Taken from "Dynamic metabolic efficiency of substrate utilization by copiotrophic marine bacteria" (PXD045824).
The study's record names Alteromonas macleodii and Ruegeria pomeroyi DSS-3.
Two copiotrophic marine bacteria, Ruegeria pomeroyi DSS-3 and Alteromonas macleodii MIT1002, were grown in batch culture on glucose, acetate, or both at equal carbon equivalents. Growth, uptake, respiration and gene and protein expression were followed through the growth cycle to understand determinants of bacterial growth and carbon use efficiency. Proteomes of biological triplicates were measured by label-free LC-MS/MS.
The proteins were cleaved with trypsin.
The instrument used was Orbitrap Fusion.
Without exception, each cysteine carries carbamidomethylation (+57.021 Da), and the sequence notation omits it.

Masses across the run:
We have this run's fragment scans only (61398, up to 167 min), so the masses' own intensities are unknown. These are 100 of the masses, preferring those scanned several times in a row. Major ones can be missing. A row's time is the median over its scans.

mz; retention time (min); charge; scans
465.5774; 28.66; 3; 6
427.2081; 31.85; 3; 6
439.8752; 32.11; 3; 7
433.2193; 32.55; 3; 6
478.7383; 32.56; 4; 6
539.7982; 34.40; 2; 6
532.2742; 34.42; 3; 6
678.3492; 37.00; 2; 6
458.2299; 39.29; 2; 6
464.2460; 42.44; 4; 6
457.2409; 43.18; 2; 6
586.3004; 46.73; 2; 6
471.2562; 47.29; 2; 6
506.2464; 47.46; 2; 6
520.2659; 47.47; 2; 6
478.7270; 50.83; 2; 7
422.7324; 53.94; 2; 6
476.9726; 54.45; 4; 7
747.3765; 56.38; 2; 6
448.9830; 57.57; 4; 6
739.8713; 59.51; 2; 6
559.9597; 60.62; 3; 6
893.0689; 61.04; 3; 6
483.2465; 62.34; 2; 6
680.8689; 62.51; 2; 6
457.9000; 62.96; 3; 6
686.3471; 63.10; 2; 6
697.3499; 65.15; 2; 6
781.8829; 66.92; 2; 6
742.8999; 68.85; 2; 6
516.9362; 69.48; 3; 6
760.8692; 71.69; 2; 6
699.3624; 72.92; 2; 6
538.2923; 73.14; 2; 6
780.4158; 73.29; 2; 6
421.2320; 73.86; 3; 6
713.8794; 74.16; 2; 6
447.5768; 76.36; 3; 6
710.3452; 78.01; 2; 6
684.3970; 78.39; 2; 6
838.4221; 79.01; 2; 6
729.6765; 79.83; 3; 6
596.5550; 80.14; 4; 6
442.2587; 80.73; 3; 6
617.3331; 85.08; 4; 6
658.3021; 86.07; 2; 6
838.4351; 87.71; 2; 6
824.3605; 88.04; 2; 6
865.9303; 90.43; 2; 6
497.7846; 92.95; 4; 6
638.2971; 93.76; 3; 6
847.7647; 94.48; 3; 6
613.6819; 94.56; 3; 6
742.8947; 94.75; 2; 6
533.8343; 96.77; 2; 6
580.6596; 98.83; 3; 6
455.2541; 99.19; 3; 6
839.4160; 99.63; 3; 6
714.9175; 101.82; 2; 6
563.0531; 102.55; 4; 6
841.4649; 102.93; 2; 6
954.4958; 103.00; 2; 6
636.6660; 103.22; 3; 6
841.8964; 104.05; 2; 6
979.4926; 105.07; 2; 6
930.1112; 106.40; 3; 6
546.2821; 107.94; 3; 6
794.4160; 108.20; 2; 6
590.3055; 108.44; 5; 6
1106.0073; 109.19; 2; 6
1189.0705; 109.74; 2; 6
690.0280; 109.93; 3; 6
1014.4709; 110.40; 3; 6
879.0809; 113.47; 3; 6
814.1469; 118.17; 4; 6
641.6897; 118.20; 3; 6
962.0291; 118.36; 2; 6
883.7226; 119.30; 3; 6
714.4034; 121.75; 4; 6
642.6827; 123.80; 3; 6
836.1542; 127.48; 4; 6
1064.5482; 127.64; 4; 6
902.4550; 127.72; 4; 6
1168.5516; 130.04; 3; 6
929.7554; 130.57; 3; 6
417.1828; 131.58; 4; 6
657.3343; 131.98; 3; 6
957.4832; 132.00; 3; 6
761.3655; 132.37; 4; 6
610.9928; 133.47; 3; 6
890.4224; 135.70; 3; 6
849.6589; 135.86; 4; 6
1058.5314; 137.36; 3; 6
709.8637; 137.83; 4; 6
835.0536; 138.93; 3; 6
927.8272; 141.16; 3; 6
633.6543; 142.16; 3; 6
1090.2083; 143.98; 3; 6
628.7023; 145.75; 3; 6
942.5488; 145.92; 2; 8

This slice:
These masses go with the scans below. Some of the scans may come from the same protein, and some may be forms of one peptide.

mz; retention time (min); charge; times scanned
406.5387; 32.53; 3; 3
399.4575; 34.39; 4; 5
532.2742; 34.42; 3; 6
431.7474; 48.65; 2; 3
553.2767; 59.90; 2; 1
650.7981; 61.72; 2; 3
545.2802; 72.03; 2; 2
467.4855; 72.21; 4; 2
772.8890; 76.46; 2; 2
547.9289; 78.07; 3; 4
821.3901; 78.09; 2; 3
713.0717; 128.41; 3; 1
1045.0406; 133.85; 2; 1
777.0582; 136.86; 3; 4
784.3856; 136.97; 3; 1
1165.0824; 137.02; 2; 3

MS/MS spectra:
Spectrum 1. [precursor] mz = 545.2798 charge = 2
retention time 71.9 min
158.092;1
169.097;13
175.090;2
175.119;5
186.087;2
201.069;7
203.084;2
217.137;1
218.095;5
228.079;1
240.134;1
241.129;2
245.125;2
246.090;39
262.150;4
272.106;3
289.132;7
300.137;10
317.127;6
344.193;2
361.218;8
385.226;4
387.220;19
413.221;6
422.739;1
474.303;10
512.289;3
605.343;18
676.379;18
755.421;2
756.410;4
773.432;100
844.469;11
Interpreted peaks: 175.12 is y(1); 262.15 is y(2); 361.22 is y(3); 474.30 is y(4); 605.34 is y(5); 676.38 is y(6); 773.43 is y(7); 387.22 is y(7)++; 844.47 is y(8); 422.74 is y(8)++; 246.09 is b(3); 317.13 is b(4); 158.09 is y(1)-NH3; 245.13 is y(2)-NH3; 344.19 is y(3)-NH3; 755.42 is y(7)-H2O; 756.41 is y(7)-NH3; 228.08 is b(3)-H2O; 218.10 is a(3); 289.13 is a(4); 169.10 is int(AP); 175.09 is int(MA-CO); 203.08 is int(MA); 240.13 is int(APA); 300.14 is int(MAP); 413.22 is int(PAMI); 512.29 is int(PAMIV)
Best match: GGMAPAMIVSR (99%)
From: Xanthine-guanine phosphoribosyltransferase (gpt, Q5LRI5)

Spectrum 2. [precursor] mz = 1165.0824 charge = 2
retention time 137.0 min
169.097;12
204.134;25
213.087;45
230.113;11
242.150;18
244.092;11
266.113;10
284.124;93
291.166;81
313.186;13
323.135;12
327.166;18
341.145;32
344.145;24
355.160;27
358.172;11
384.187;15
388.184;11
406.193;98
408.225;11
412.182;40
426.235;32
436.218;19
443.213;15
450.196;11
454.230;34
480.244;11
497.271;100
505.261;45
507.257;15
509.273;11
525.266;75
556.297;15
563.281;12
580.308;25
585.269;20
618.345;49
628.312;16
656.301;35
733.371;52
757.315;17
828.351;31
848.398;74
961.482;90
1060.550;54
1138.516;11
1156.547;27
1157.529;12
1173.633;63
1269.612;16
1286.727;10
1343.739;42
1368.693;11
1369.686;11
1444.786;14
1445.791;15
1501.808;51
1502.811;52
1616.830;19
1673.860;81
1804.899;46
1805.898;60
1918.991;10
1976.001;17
Interpreted peaks: 204.13 is y(2); 291.17 is y(3); 406.19 is y(4); 505.26 is y(5); 618.35 is y(6); 733.37 is y(7); 848.40 is y(8); 961.48 is y(9); 1060.55 is y(10); 1173.63 is y(11); 1286.73 is y(12); 1343.74 is y(13); 1444.79 is y(14); 1501.81 is y(15); 1616.83 is y(16); 1673.86 is y(17); 1804.90 is y(18); 169.10 is b(2); 284.12 is b(3); 355.16 is b(4); 412.18 is b(5); 525.27 is b(6); 656.30 is b(7); 828.35 is b(9); 1269.61 is b(14); 388.18 is y(4)-H2O; 266.11 is b(3)-H2O; 507.26 is b(6)-H2O; 1138.52 is b(13)-H2O; 327.17 is a(4); 384.19 is a(5); 497.27 is a(6); 628.31 is a(7); 213.09 is int(PD); 242.15 is int(AGL); 244.09 is int(DAG); 341.15 is int(PDAG); 344.15 is int(IDD); 443.21 is int(VIDD); 454.23 is int(PDAGL); 585.27 is int(PDAGLM); 1445.79 is y(14) iso1; 1502.81 is y(15) iso1; 1805.90 is y(18) iso1
Best match: APDAGLMGDGTGILVIDDLVDSGK (99%)
From: Xanthine-guanine phosphoribosyltransferase (gpt, Q5LRI5)

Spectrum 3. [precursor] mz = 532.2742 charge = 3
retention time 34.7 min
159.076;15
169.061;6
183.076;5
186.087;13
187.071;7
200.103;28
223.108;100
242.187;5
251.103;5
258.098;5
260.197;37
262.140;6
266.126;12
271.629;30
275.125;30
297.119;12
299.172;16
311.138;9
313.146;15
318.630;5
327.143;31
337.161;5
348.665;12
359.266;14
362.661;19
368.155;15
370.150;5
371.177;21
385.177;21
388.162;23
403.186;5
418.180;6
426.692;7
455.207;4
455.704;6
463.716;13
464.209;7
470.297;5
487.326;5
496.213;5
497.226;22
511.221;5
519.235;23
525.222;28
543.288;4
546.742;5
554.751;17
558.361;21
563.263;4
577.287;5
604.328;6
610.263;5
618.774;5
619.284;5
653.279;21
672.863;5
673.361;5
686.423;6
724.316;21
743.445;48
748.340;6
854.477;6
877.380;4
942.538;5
Interpreted peaks: 260.20 is y(2); 359.27 is y(3); 487.33 is y(4); 558.36 is y(5); 686.42 is y(6); 743.45 is y(7); 942.54 is y(9); 604.33 is y(11)++; 672.86 is y(12)++; 251.10 is b(2); 388.16 is b(3); 525.22 is b(4); 653.28 is b(5); 327.14 is b(5)++; 724.32 is b(6); 362.66 is b(6)++; 426.69 is b(7)++; 455.21 is b(8)++; 519.24 is b(9)++; 554.75 is b(10)++; 618.77 is b(11)++; 242.19 is y(2)-H2O; 470.30 is y(4)-NH3; 854.48 is y(8)-NH3; 370.15 is b(3)-H2O; 318.63 is b(5)-NH3++; 418.18 is b(7)-NH3++; 610.26 is b(11)-NH3++; 223.11 is a(2); 497.23 is a(4); 186.09 is int(QG); 200.10 is int(QA); 266.13 is int(HQ); 275.13 is int(HH); 299.17 is int(AQV); 337.16 is int(HQA); 403.19 is int(HHQ); 673.36 is y(12)++ iso1
Best match: SYHHQAQGQAQVLK (99%)
From: Xanthine-guanine phosphoribosyltransferase (gpt, Q5LRI5)

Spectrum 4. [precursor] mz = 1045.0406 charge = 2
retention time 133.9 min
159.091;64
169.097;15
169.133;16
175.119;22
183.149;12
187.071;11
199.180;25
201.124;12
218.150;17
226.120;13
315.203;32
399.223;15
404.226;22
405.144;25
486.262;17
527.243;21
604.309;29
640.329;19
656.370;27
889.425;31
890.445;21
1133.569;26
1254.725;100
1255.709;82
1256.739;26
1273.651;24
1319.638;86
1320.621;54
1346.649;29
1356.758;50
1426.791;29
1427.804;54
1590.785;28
Interpreted peaks: 218.15 is y(2); 315.20 is y(3); 486.26 is y(5); 656.37 is y(7); 1254.73 is y(13); 1426.79 is y(15); 405.14 is b(4); 201.12 is y(2)-NH3; 159.09 is imm. W; 1427.80 is y(15) iso1
Best match: TGMDWAATPVLAFAGIGNPAK selected as M+1 (85%)
From: Tetraacyldisaccharide 4'-kinase (lpxK, Q5LMW7)

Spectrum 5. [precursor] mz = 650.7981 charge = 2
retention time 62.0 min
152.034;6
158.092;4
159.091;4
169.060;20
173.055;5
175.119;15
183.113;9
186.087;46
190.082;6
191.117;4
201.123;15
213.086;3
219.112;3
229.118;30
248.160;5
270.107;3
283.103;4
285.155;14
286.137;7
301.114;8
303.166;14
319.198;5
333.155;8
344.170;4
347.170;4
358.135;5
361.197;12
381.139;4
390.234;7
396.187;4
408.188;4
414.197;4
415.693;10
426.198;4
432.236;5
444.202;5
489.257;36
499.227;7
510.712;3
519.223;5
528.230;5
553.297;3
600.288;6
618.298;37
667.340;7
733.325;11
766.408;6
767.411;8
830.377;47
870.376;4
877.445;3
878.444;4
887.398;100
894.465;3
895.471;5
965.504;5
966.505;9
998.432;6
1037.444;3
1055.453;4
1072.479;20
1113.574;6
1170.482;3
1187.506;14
Interpreted peaks: 175.12 is y(1); 361.20 is y(2); 432.24 is y(3); 489.26 is y(4); 618.30 is y(5); 733.33 is y(6); 830.38 is y(7); 415.69 is y(7)++; 887.40 is y(8); 444.20 is y(8)++; 1072.48 is y(10); 1187.51 is y(11); 229.12 is b(2); 286.14 is b(3); 414.20 is b(4); 158.09 is y(1)-NH3; 344.17 is y(2)-NH3; 600.29 is y(5)-H2O; 870.38 is y(8)-NH3; 998.43 is y(9)-NH3; 499.23 is y(9)-H2O++; 1055.45 is y(10)-NH3; 528.23 is y(10)-NH3++; 1170.48 is y(11)-NH3; 396.19 is b(4)-H2O; 201.12 is a(2); 173.06 is int(DG); 213.09 is int(PD); 270.11 is int(GPD); 301.11 is int(DGQ); 358.14 is int(DGQG); 159.09 is imm. W
Best match: LDGQGPDEGAWR (99%)
From: Xanthine-guanine phosphoribosyltransferase (gpt, Q5LRI5)
Probable second peptide in the scan: GQFAQVNYAATK, 2+, precursor 649.33. Ions: 186.09 is b(2); 248.16 is y(2); 319.20 is y(3); 333.16 is b(3); 390.23 is y(4); 553.30 is y(5); 667.34 is y(6); 766.41 is y(7); 894.47 is y(8); 965.50 is y(9)

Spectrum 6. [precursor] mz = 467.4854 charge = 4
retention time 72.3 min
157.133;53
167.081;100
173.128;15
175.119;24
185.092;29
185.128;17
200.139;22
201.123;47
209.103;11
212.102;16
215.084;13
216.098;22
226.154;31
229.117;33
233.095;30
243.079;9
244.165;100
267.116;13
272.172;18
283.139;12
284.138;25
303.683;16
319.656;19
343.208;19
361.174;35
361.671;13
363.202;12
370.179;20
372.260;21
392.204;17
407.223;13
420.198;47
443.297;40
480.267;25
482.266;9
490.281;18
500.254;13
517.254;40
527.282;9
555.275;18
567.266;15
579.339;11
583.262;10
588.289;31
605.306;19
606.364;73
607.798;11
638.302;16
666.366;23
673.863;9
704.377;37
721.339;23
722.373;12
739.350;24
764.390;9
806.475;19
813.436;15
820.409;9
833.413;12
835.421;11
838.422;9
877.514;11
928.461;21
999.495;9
Interpreted peaks: 244.17 is y(2); 372.26 is y(3); 443.30 is y(4); 606.36 is y(5); 303.68 is y(5)++; 806.48 is y(7); 877.51 is y(8); 673.86 is y(12)++; 226.15 is y(2)-H2O; 243.08 is b(2)-H2O; 233.10 is a(2); 283.14 is int(PNA); 363.20 is int(YAK); 420.20 is int(PNAH); 567.27 is int(PNAHF); 638.30 is int(PNAHFA)
Best match: EMYPNAHFATVYAKPK (90%)
From: Xanthine-guanine phosphoribosyltransferase (gpt, Q5LRI5)

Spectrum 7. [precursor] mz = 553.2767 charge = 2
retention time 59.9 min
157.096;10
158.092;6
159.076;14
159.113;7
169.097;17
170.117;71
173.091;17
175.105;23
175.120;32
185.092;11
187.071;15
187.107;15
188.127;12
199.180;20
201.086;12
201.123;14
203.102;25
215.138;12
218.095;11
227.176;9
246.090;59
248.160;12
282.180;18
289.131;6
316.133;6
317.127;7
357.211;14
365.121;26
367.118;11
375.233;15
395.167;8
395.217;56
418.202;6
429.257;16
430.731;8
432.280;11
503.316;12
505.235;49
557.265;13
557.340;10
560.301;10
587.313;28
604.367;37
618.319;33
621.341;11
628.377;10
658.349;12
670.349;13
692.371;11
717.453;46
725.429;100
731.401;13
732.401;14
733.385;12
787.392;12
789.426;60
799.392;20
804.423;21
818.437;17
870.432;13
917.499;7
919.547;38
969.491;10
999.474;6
Relative to scan 1, this peptide measures about 15.99 Da heavier. The peaks in common include that scan's b(3), b(4) and y(1). Moved by the same mass, divided by the ion's charge: that scan's y(5) to 621.34, y(6) to 692.37, y(7) to 789.43, y(7)++ to 395.22, y(8)++ to 430.73.
Interpreted peaks: 175.12 is y(1); 621.34 is y(5); 692.37 is y(6); 789.43 is y(7); 395.22 is y(7)++; 430.73 is y(8)++; 246.09 is b(3); 317.13 is b(4); 158.09 is y(1)-NH3; 557.34 is y(5)-CH4SO; 628.38 is y(6)-CH4SO; 725.43 is y(7)-CH4SO; 218.10 is a(3); 289.13 is a(4); 316.13 is int(PAM(+15.99))
Best match: GGMAPAM(+15.99)IVSR (98%)
From: Xanthine-guanine phosphoribosyltransferase (gpt, Q5LRI5)
Probable second peptide in the scan: ARAEELEAEAPDTVR, 3+, precursor 552.94. Ions: 375.23 is y(3); 557.27 is b(5); 587.31 is y(5); 658.35 is y(6); 670.35 is b(6); 787.39 is y(7); 799.39 is b(7); 870.43 is b(8); 999.47 is b(9)

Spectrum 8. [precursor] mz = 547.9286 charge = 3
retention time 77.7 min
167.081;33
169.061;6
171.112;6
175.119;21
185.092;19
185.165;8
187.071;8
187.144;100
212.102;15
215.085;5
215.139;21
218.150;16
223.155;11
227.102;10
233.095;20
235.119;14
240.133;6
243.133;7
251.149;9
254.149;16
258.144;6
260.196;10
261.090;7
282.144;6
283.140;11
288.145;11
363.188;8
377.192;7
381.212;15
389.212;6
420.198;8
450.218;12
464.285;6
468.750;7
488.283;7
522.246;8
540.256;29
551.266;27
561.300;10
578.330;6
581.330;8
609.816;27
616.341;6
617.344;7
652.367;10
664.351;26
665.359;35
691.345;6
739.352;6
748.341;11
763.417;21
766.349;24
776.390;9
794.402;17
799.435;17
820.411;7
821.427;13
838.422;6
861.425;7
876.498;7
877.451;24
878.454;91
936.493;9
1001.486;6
Relative to scan 6, this peptide measures about 225.15 Da lighter. Moved by the same mass: scan 6's y(4) to 218.15 (y(2) here), y(5) to 381.21 (y(3) here), y(7) to 581.33 (y(5) here), y(8) to 652.37 (y(6) here).
Interpreted peaks: 218.15 is y(2); 381.21 is y(3); 581.33 is y(5); 652.37 is y(6); 799.44 is y(7); 936.49 is y(8); 468.75 is y(8)++; 609.82 is y(11)++; 691.35 is y(12)++; 261.09 is b(2); 748.34 is b(13)++; 233.10 is a(2)
Best match: EMYPNAHFATVYAK (99%)
From: Xanthine-guanine phosphoribosyltransferase (gpt, Q5LRI5)

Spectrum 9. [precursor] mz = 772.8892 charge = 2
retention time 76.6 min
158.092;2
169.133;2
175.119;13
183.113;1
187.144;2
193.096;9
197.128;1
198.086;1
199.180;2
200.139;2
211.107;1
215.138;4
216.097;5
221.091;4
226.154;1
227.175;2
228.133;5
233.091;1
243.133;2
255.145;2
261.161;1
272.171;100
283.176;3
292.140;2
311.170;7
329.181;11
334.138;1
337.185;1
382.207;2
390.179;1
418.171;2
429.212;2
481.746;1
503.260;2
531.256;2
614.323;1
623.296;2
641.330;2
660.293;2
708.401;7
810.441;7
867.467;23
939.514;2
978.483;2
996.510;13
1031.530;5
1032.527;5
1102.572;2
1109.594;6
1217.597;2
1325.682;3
Interpreted peaks: 175.12 is y(1); 272.17 is y(2); 614.32 is y(5); 810.44 is y(7); 867.47 is y(8); 996.51 is y(9); 1109.59 is y(10); 221.09 is b(2); 158.09 is y(1)-NH3; 255.15 is y(2)-NH3; 418.17 is b(5)-H2O; 531.26 is b(6)-H2O; 660.29 is b(7)-H2O; 193.10 is a(2); 169.13 is int(PV-CO); 187.14 is int(TL-CO); 197.13 is int(PV); 198.09 is int(GGT-H2O); 215.14 is int(TL); 216.10 is int(GGT); 243.13 is int(LE); 382.21 is int(GPVQ)
Best match: GYGGTLEGPVQVDPR (99%)
From: Tetraacyldisaccharide 4'-kinase (lpxK, Q5LMW7)
Probable second peptide in the scan: LNTIAPGHVTMYVK, 2+, precursor 772.42. Ions: 228.13 is b(2); 329.18 is b(3); 641.33 is y(5); 1031.53 is y(9); 1102.57 is y(10)

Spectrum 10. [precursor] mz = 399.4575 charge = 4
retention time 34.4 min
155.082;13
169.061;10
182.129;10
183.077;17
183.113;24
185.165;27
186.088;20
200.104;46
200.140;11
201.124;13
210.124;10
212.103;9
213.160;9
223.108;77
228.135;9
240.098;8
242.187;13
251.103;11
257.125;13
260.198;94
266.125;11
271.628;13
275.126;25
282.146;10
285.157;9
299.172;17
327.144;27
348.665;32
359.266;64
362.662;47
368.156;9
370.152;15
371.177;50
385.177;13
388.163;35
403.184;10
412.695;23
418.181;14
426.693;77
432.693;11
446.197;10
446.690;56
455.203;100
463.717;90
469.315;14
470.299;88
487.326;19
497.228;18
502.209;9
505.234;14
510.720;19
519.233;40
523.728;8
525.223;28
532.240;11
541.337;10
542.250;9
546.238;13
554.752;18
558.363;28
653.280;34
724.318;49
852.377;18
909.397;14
Same neutral mass as scan 3, in a different charge state and at about the same time. Recurring here: scan 3's b(7)++, b(8)++, b(9)++, b(10)++, y(2), y(3), y(4) and y(5).
Interpreted peaks: 260.20 is y(2); 359.27 is y(3); 487.33 is y(4); 558.36 is y(5); 251.10 is b(2); 388.16 is b(3); 525.22 is b(4); 653.28 is b(5); 327.14 is b(5)++; 724.32 is b(6); 362.66 is b(6)++; 852.38 is b(7); 426.69 is b(7)++; 909.40 is b(8); 455.20 is b(8)++; 519.23 is b(9)++; 554.75 is b(10)++; 242.19 is y(2)-H2O; 469.32 is y(4)-H2O; 470.30 is y(4)-NH3; 541.34 is y(5)-NH3; 370.15 is b(3)-H2O; 418.18 is b(7)-NH3++; 446.20 is b(8)-H2O++; 446.69 is b(8)-NH3++; 510.72 is b(9)-NH3++; 546.24 is b(10)-NH3++; 223.11 is a(2); 497.23 is a(4); 185.17 is int(VL-CO); 186.09 is int(QG); 200.10 is int(QA); 200.14 is int(QV-CO); 213.16 is int(VL); 228.14 is int(QV); 257.13 is int(AQG); 266.13 is int(HQ); 275.13 is int(HH); 299.17 is int(AQV); 403.18 is int(HHQ)
Best match: SYHHQAQGQAQVLK (99%)
From: Xanthine-guanine phosphoribosyltransferase (gpt, Q5LRI5)

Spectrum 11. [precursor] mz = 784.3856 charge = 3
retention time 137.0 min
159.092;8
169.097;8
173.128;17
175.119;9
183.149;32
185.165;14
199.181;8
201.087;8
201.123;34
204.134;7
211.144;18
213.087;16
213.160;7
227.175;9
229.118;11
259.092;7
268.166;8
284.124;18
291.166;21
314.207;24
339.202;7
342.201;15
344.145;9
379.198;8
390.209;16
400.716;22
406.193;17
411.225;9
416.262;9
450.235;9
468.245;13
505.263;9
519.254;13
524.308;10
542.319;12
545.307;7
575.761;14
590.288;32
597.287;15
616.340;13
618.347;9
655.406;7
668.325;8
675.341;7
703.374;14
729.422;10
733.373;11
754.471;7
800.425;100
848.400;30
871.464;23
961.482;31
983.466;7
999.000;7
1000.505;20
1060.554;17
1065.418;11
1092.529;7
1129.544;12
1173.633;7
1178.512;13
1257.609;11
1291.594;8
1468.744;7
Compared with scan 2, this peptide measures about 21.98 Da heavier. Shared peaks include scan 2's y(4), y(5), y(6), y(7), y(8), y(9), y(10) and y(11). Moved by the same mass: scan 2's b(14) to 1291.59.
Interpreted peaks: 204.13 is y(2); 291.17 is y(3); 406.19 is y(4); 505.26 is y(5); 618.35 is y(6); 733.37 is y(7); 848.40 is y(8); 961.48 is y(9); 1060.55 is y(10); 1173.63 is y(11); 999.00 is y(20)++; 169.10 is b(2); 284.12 is b(3); 1065.42 is b(12); 1178.51 is b(13); 1291.59 is b(14); 344.15 is int(IDD)
Best match: APDAGLMGDGTGILVIDDLVDSGK, carrying a sodium ion in place of a proton (+21.982 Da) at an undetermined site (85%)
From: Xanthine-guanine phosphoribosyltransferase (gpt, Q5LRI5)

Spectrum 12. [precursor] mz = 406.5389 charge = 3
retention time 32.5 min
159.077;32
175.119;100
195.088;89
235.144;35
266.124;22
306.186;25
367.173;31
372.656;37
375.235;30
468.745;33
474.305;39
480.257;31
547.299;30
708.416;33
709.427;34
Interpreted peaks: 175.12 is y(1); 375.24 is y(3); 474.31 is y(4); 306.19 is y(5)++; 708.42 is y(6); 372.66 is b(7)++; 159.08 is a(2); 195.09 is int(GH); 266.12 is int(AGH)
Best match: DAGHEPHVVTR (99%)
From: Tetraacyldisaccharide 4'-kinase (lpxK, Q5LMW7)

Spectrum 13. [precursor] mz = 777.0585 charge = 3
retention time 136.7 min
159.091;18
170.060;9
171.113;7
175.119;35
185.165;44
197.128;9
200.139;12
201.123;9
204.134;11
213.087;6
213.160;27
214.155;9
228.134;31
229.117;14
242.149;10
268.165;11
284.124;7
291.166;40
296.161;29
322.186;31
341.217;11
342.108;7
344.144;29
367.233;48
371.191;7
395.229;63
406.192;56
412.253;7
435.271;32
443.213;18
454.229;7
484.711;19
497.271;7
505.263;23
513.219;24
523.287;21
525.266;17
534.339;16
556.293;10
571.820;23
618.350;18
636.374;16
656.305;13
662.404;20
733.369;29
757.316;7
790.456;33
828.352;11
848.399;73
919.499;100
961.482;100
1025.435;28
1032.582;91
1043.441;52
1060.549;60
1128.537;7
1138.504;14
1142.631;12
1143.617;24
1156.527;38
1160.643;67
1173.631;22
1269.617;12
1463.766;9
The same neutral mass as scan 2, at another charge and at about the same time. The peaks in common include that scan's y(4), y(5), y(6), y(7), y(8), y(9), y(10) and y(11).
Interpreted peaks: 204.13 is y(2); 291.17 is y(3); 406.19 is y(4); 505.26 is y(5); 618.35 is y(6); 733.37 is y(7); 848.40 is y(8); 961.48 is y(9); 1060.55 is y(10); 1173.63 is y(11); 284.12 is b(3); 525.27 is b(6); 656.31 is b(7); 828.35 is b(9); 1043.44 is b(12); 1156.53 is b(13); 1269.62 is b(14); 1025.44 is b(12)-H2O; 1463.77 is b(16)-H2O; 497.27 is a(6); 1128.54 is a(13); 242.15 is int(AGL); 344.14 is int(IDD); 443.21 is int(VIDD); 454.23 is int(PDAGL)
Best match: APDAGLMGDGTGILVIDDLVDSGK (99%)
From: Xanthine-guanine phosphoribosyltransferase (gpt, Q5LRI5)

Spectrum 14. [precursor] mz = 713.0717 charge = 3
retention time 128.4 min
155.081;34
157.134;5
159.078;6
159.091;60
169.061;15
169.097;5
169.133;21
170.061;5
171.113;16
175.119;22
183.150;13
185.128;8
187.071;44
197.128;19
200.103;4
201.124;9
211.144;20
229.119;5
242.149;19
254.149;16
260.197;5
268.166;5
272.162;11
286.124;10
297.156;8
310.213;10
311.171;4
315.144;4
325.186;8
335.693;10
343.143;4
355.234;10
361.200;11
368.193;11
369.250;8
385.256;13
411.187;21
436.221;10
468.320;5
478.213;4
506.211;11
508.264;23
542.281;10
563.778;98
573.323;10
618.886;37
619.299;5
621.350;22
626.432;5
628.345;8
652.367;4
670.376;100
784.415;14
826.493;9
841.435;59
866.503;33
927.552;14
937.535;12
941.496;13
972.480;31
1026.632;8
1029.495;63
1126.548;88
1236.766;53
Interpreted peaks: 175.12 is y(1); 385.26 is y(3); 626.43 is y(5); 927.55 is y(8); 1026.63 is y(9); 1236.77 is y(11); 618.89 is y(11)++; 159.09 is imm. W
Best match: DTWGAALSVPLVTAELKPLR (90%)
From: Tetraacyldisaccharide 4'-kinase (lpxK, Q5LMW7)
Probable second peptide in the scan: VAALLSGDVDFIAPVPPTDLK, 3+, precursor 713.40. Ions: 171.11 is b(2); 242.15 is b(3); 260.20 is y(2); 355.23 is b(4); 468.32 is b(5); 573.32 is y(5); 670.38 is y(6); 866.50 is y(8); 937.54 is y(9); 941.50 is b(10)

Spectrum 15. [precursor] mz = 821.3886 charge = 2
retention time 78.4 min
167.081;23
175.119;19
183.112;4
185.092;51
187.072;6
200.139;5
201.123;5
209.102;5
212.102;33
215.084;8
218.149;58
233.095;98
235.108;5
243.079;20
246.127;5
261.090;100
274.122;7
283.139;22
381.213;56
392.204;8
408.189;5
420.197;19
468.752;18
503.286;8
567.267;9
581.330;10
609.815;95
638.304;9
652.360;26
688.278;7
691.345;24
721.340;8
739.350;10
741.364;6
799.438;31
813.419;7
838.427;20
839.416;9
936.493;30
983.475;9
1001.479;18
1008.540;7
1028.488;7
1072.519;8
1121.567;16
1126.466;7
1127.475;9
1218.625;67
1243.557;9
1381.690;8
Same neutral mass as scan 8, at another charge. Recurring here: scan 8's y(3), y(5), y(6), y(7), y(8), y(8)++, y(11)++ and y(12)++.
Interpreted peaks: 218.15 is y(2); 381.21 is y(3); 581.33 is y(5); 652.36 is y(6); 799.44 is y(7); 936.49 is y(8); 468.75 is y(8)++; 1121.57 is y(10); 1218.63 is y(11); 609.82 is y(11)++; 1381.69 is y(12); 691.35 is y(12)++; 261.09 is b(2); 200.14 is y(2)-H2O; 201.12 is y(2)-NH3; 243.08 is b(2)-H2O; 688.28 is b(6)-H2O; 1243.56 is b(11)-H2O; 233.10 is a(2); 209.10 is int(AH); 212.10 is int(PN); 235.11 is int(YA); 283.14 is int(PNA); 420.20 is int(PNAH); 567.27 is int(PNAHF); 638.30 is int(PNAHFA)
Best match: EMYPNAHFATVYAK (99%)
From: Xanthine-guanine phosphoribosyltransferase (gpt, Q5LRI5)

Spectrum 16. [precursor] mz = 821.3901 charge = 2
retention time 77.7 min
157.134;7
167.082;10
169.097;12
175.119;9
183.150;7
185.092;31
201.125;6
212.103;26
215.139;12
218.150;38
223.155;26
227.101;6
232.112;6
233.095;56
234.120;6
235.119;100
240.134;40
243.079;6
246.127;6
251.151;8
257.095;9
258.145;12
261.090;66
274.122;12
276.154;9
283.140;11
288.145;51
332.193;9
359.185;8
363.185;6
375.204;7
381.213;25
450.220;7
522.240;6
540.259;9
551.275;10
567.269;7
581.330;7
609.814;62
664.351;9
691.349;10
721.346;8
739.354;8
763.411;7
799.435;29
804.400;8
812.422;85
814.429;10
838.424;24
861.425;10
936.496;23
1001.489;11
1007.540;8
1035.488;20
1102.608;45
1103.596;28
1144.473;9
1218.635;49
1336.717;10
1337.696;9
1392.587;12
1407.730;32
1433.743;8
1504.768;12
The same neutral mass as scan 8, in a different charge state and at about the same time. The peaks in common include that scan's b(2), y(2), y(3), y(5), y(7), y(8), y(11)++ and y(12)++.
Interpreted peaks: 218.15 is y(2); 381.21 is y(3); 581.33 is y(5); 799.44 is y(7); 936.50 is y(8); 1007.54 is y(9); 1218.64 is y(11); 609.81 is y(11)++; 691.35 is y(12)++; 261.09 is b(2); 201.13 is y(2)-NH3; 243.08 is b(2)-H2O; 233.10 is a(2); 283.14 is int(PNA); 567.27 is int(PNAHF)
Best match: EMYPNAHFATVYAK (99%)
From: Xanthine-guanine phosphoribosyltransferase (gpt, Q5LRI5)

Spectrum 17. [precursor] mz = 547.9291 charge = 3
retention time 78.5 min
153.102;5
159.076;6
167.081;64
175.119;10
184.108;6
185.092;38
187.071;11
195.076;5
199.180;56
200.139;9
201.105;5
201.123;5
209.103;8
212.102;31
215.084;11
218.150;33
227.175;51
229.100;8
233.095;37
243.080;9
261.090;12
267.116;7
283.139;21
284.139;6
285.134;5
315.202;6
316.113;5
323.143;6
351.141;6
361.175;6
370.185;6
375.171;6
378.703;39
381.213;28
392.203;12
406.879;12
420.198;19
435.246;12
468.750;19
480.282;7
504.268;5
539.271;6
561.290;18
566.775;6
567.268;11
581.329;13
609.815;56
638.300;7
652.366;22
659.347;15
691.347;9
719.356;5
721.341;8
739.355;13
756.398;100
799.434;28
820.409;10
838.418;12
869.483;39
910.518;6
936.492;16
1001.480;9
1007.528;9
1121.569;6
Same neutral mass as scan 16, in a different charge state. Recurring here: that scan's y(2), y(3), y(5), y(7), y(8), y(9), y(11)++ and y(12)++.
Interpreted peaks: 218.15 is y(2); 381.21 is y(3); 480.28 is y(4); 581.33 is y(5); 652.37 is y(6); 799.43 is y(7); 936.49 is y(8); 468.75 is y(8)++; 1007.53 is y(9); 504.27 is y(9)++; 1121.57 is y(10); 561.29 is y(10)++; 609.82 is y(11)++; 406.88 is y(11)+++; 691.35 is y(12)++; 261.09 is b(2); 200.14 is y(2)-H2O; 201.12 is y(2)-NH3; 243.08 is b(2)-H2O; 233.10 is a(2); 283.14 is int(PNA); 323.14 is int(NAH); 420.20 is int(PNAH); 567.27 is int(PNAHF); 638.30 is int(PNAHFA)
Best match: EMYPNAHFATVYAK (99%)
From: Xanthine-guanine phosphoribosyltransferase (gpt, Q5LRI5)

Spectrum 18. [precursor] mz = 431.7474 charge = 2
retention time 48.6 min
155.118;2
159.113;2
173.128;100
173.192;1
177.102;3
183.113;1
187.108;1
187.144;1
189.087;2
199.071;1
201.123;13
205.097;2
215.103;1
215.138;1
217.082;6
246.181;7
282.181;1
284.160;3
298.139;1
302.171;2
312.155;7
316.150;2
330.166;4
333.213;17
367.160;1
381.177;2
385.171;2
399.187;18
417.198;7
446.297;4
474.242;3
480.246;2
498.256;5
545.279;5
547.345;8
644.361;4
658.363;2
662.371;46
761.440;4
Interpreted peaks: 246.18 is y(2); 333.21 is y(3); 446.30 is y(4); 547.35 is y(5); 662.37 is y(6); 761.44 is y(7); 201.12 is b(2); 316.15 is b(3); 417.20 is b(4); 215.14 is y(4)-NH3++; 644.36 is y(6)-H2O; 183.11 is b(2)-H2O; 298.14 is b(3)-H2O; 399.19 is b(4)-H2O; 173.13 is a(2); 159.11 is int(SV-CO); 187.11 is int(SV); 189.09 is int(DT-CO); 199.07 is int(DT-H2O); 215.10 is int(VD); 217.08 is int(DT); 284.16 is int(TIS-H2O); 302.17 is int(TIS); 312.16 is int(DTI-H2O); 330.17 is int(DTI)
Best match: TVDTISVK (99%)
From: Xanthine-guanine phosphoribosyltransferase (gpt, Q5LRI5)

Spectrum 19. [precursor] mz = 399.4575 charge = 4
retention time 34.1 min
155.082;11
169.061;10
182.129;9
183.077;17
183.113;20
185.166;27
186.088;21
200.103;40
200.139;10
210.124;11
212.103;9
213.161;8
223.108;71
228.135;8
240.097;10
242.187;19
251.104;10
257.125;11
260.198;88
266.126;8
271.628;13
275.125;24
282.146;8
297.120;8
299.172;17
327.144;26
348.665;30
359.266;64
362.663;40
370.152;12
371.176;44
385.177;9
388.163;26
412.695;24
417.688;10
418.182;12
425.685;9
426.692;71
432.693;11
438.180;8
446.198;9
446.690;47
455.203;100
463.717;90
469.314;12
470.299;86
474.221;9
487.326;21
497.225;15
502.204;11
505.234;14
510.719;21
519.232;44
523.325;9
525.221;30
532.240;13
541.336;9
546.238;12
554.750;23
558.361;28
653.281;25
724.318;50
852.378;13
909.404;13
The same precursor as scan 10 and at about the same time. Recurring here: scan 10's b(8), b(8)++, b(9)++, b(10)++, y(2), y(3), y(4) and y(5).
Interpreted peaks: 260.20 is y(2); 359.27 is y(3); 487.33 is y(4); 558.36 is y(5); 251.10 is b(2); 388.16 is b(3); 525.22 is b(4); 653.28 is b(5); 327.14 is b(5)++; 724.32 is b(6); 362.66 is b(6)++; 852.38 is b(7); 426.69 is b(7)++; 909.40 is b(8); 455.20 is b(8)++; 519.23 is b(9)++; 554.75 is b(10)++; 242.19 is y(2)-H2O; 469.31 is y(4)-H2O; 470.30 is y(4)-NH3; 541.34 is y(5)-NH3; 370.15 is b(3)-H2O; 417.69 is b(7)-H2O++; 418.18 is b(7)-NH3++; 446.20 is b(8)-H2O++; 446.69 is b(8)-NH3++; 510.72 is b(9)-NH3++; 546.24 is b(10)-NH3++; 223.11 is a(2); 497.23 is a(4); 185.17 is int(VL-CO); 186.09 is int(QG); 200.10 is int(QA); 200.14 is int(QV-CO); 213.16 is int(VL); 228.14 is int(QV); 257.13 is int(AQG); 266.13 is int(HQ); 275.13 is int(HH); 299.17 is int(AQV); 474.22 is int(HHQA)
Best match: SYHHQAQGQAQVLK (99%)
From: Xanthine-guanine phosphoribosyltransferase (gpt, Q5LRI5)

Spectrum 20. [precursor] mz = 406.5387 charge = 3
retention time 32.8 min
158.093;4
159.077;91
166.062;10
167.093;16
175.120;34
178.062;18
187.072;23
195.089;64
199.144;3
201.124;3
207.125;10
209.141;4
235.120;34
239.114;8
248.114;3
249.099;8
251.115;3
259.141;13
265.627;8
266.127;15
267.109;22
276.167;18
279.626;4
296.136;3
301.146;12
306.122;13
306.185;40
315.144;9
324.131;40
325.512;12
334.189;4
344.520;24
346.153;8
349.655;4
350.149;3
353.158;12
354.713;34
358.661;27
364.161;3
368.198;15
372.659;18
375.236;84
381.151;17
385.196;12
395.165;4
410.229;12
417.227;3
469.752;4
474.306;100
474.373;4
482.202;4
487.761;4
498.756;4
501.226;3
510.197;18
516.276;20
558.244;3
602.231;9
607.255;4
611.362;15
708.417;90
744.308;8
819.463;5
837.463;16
Same precursor as scan 12 and at about the same time. The peaks in common include scan 12's b(7)++, y(1), y(3), y(4), y(5)++ and y(6).
Interpreted peaks: 175.12 is y(1); 276.17 is y(2); 375.24 is y(3); 474.31 is y(4); 611.36 is y(5); 306.19 is y(5)++; 708.42 is y(6); 354.71 is y(6)++; 837.46 is y(7); 487.76 is y(8)++; 325.51 is y(8)+++; 516.28 is y(9)++; 344.52 is y(9)+++; 368.20 is y(10)+++; 187.07 is b(2); 381.15 is b(4); 510.20 is b(5); 607.26 is b(6); 744.31 is b(7); 372.66 is b(7)++; 158.09 is y(1)-NH3; 259.14 is y(2)-NH3; 410.23 is y(7)-H2O++; 159.08 is a(2); 353.16 is a(4); 482.20 is a(5); 167.09 is int(GH-CO); 195.09 is int(GH); 199.14 is int(VV); 201.12 is int(VT); 207.13 is int(PH-CO); 235.12 is int(PH); 239.11 is int(HE-CO); 249.10 is int(HE-H2O); 266.13 is int(AGH); 267.11 is int(HE); 306.12 is int(GHE-H2O); 324.13 is int(GHE); 334.19 is int(PHV); 346.15 is int(HEP-H2O); 364.16 is int(HEP); 501.23 is int(HEPH)
Best match: DAGHEPHVVTR (99%)
From: Tetraacyldisaccharide 4'-kinase (lpxK, Q5LMW7)

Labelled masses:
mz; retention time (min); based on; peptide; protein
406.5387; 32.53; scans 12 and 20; DAGHEPHVVTR; lpxK
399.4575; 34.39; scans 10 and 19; SYHHQAQGQAQVLK; gpt
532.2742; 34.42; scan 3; SYHHQAQGQAQVLK; gpt
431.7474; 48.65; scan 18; TVDTISVK; gpt
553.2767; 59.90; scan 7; GGMAPAM(+15.99)IVSR; gpt
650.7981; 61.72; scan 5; LDGQGPDEGAWR; gpt
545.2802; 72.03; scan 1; GGMAPAMIVSR; gpt
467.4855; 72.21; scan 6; EMYPNAHFATVYAKPK; gpt
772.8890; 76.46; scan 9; GYGGTLEGPVQVDPR; lpxK
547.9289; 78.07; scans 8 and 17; EMYPNAHFATVYAK; gpt
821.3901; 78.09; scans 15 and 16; EMYPNAHFATVYAK; gpt
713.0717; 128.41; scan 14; DTWGAALSVPLVTAELKPLR; lpxK
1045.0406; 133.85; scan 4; TGMDWAATPVLAFAGIGNPAK selected as M+1; lpxK
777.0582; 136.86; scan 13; APDAGLMGDGTGILVIDDLVDSGK; gpt
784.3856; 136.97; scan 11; APDAGLMGDGTGILVIDDLVDSGK + a sodium ion in place of a proton (+21.982 Da) (site open); gpt
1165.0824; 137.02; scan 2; APDAGLMGDGTGILVIDDLVDSGK; gpt

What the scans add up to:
- Scans 1, 2, 3, 5, 6, 7, 8, 10, 11, 13, 15, 16, 17, 18 and 19: 7 peptides of Xanthine-guanine phosphoribosyltransferase (gpt, Q5LRI5). These scans cover residues 33-44, 52-62, 68-113 and 120-135 of its 171 residues.
- Scans 4, 9, 12, 14 and 20: 4 peptides of Tetraacyldisaccharide 4'-kinase (lpxK, Q5LMW7). These scans cover residues 74-99 and 205-245 of its 333 residues.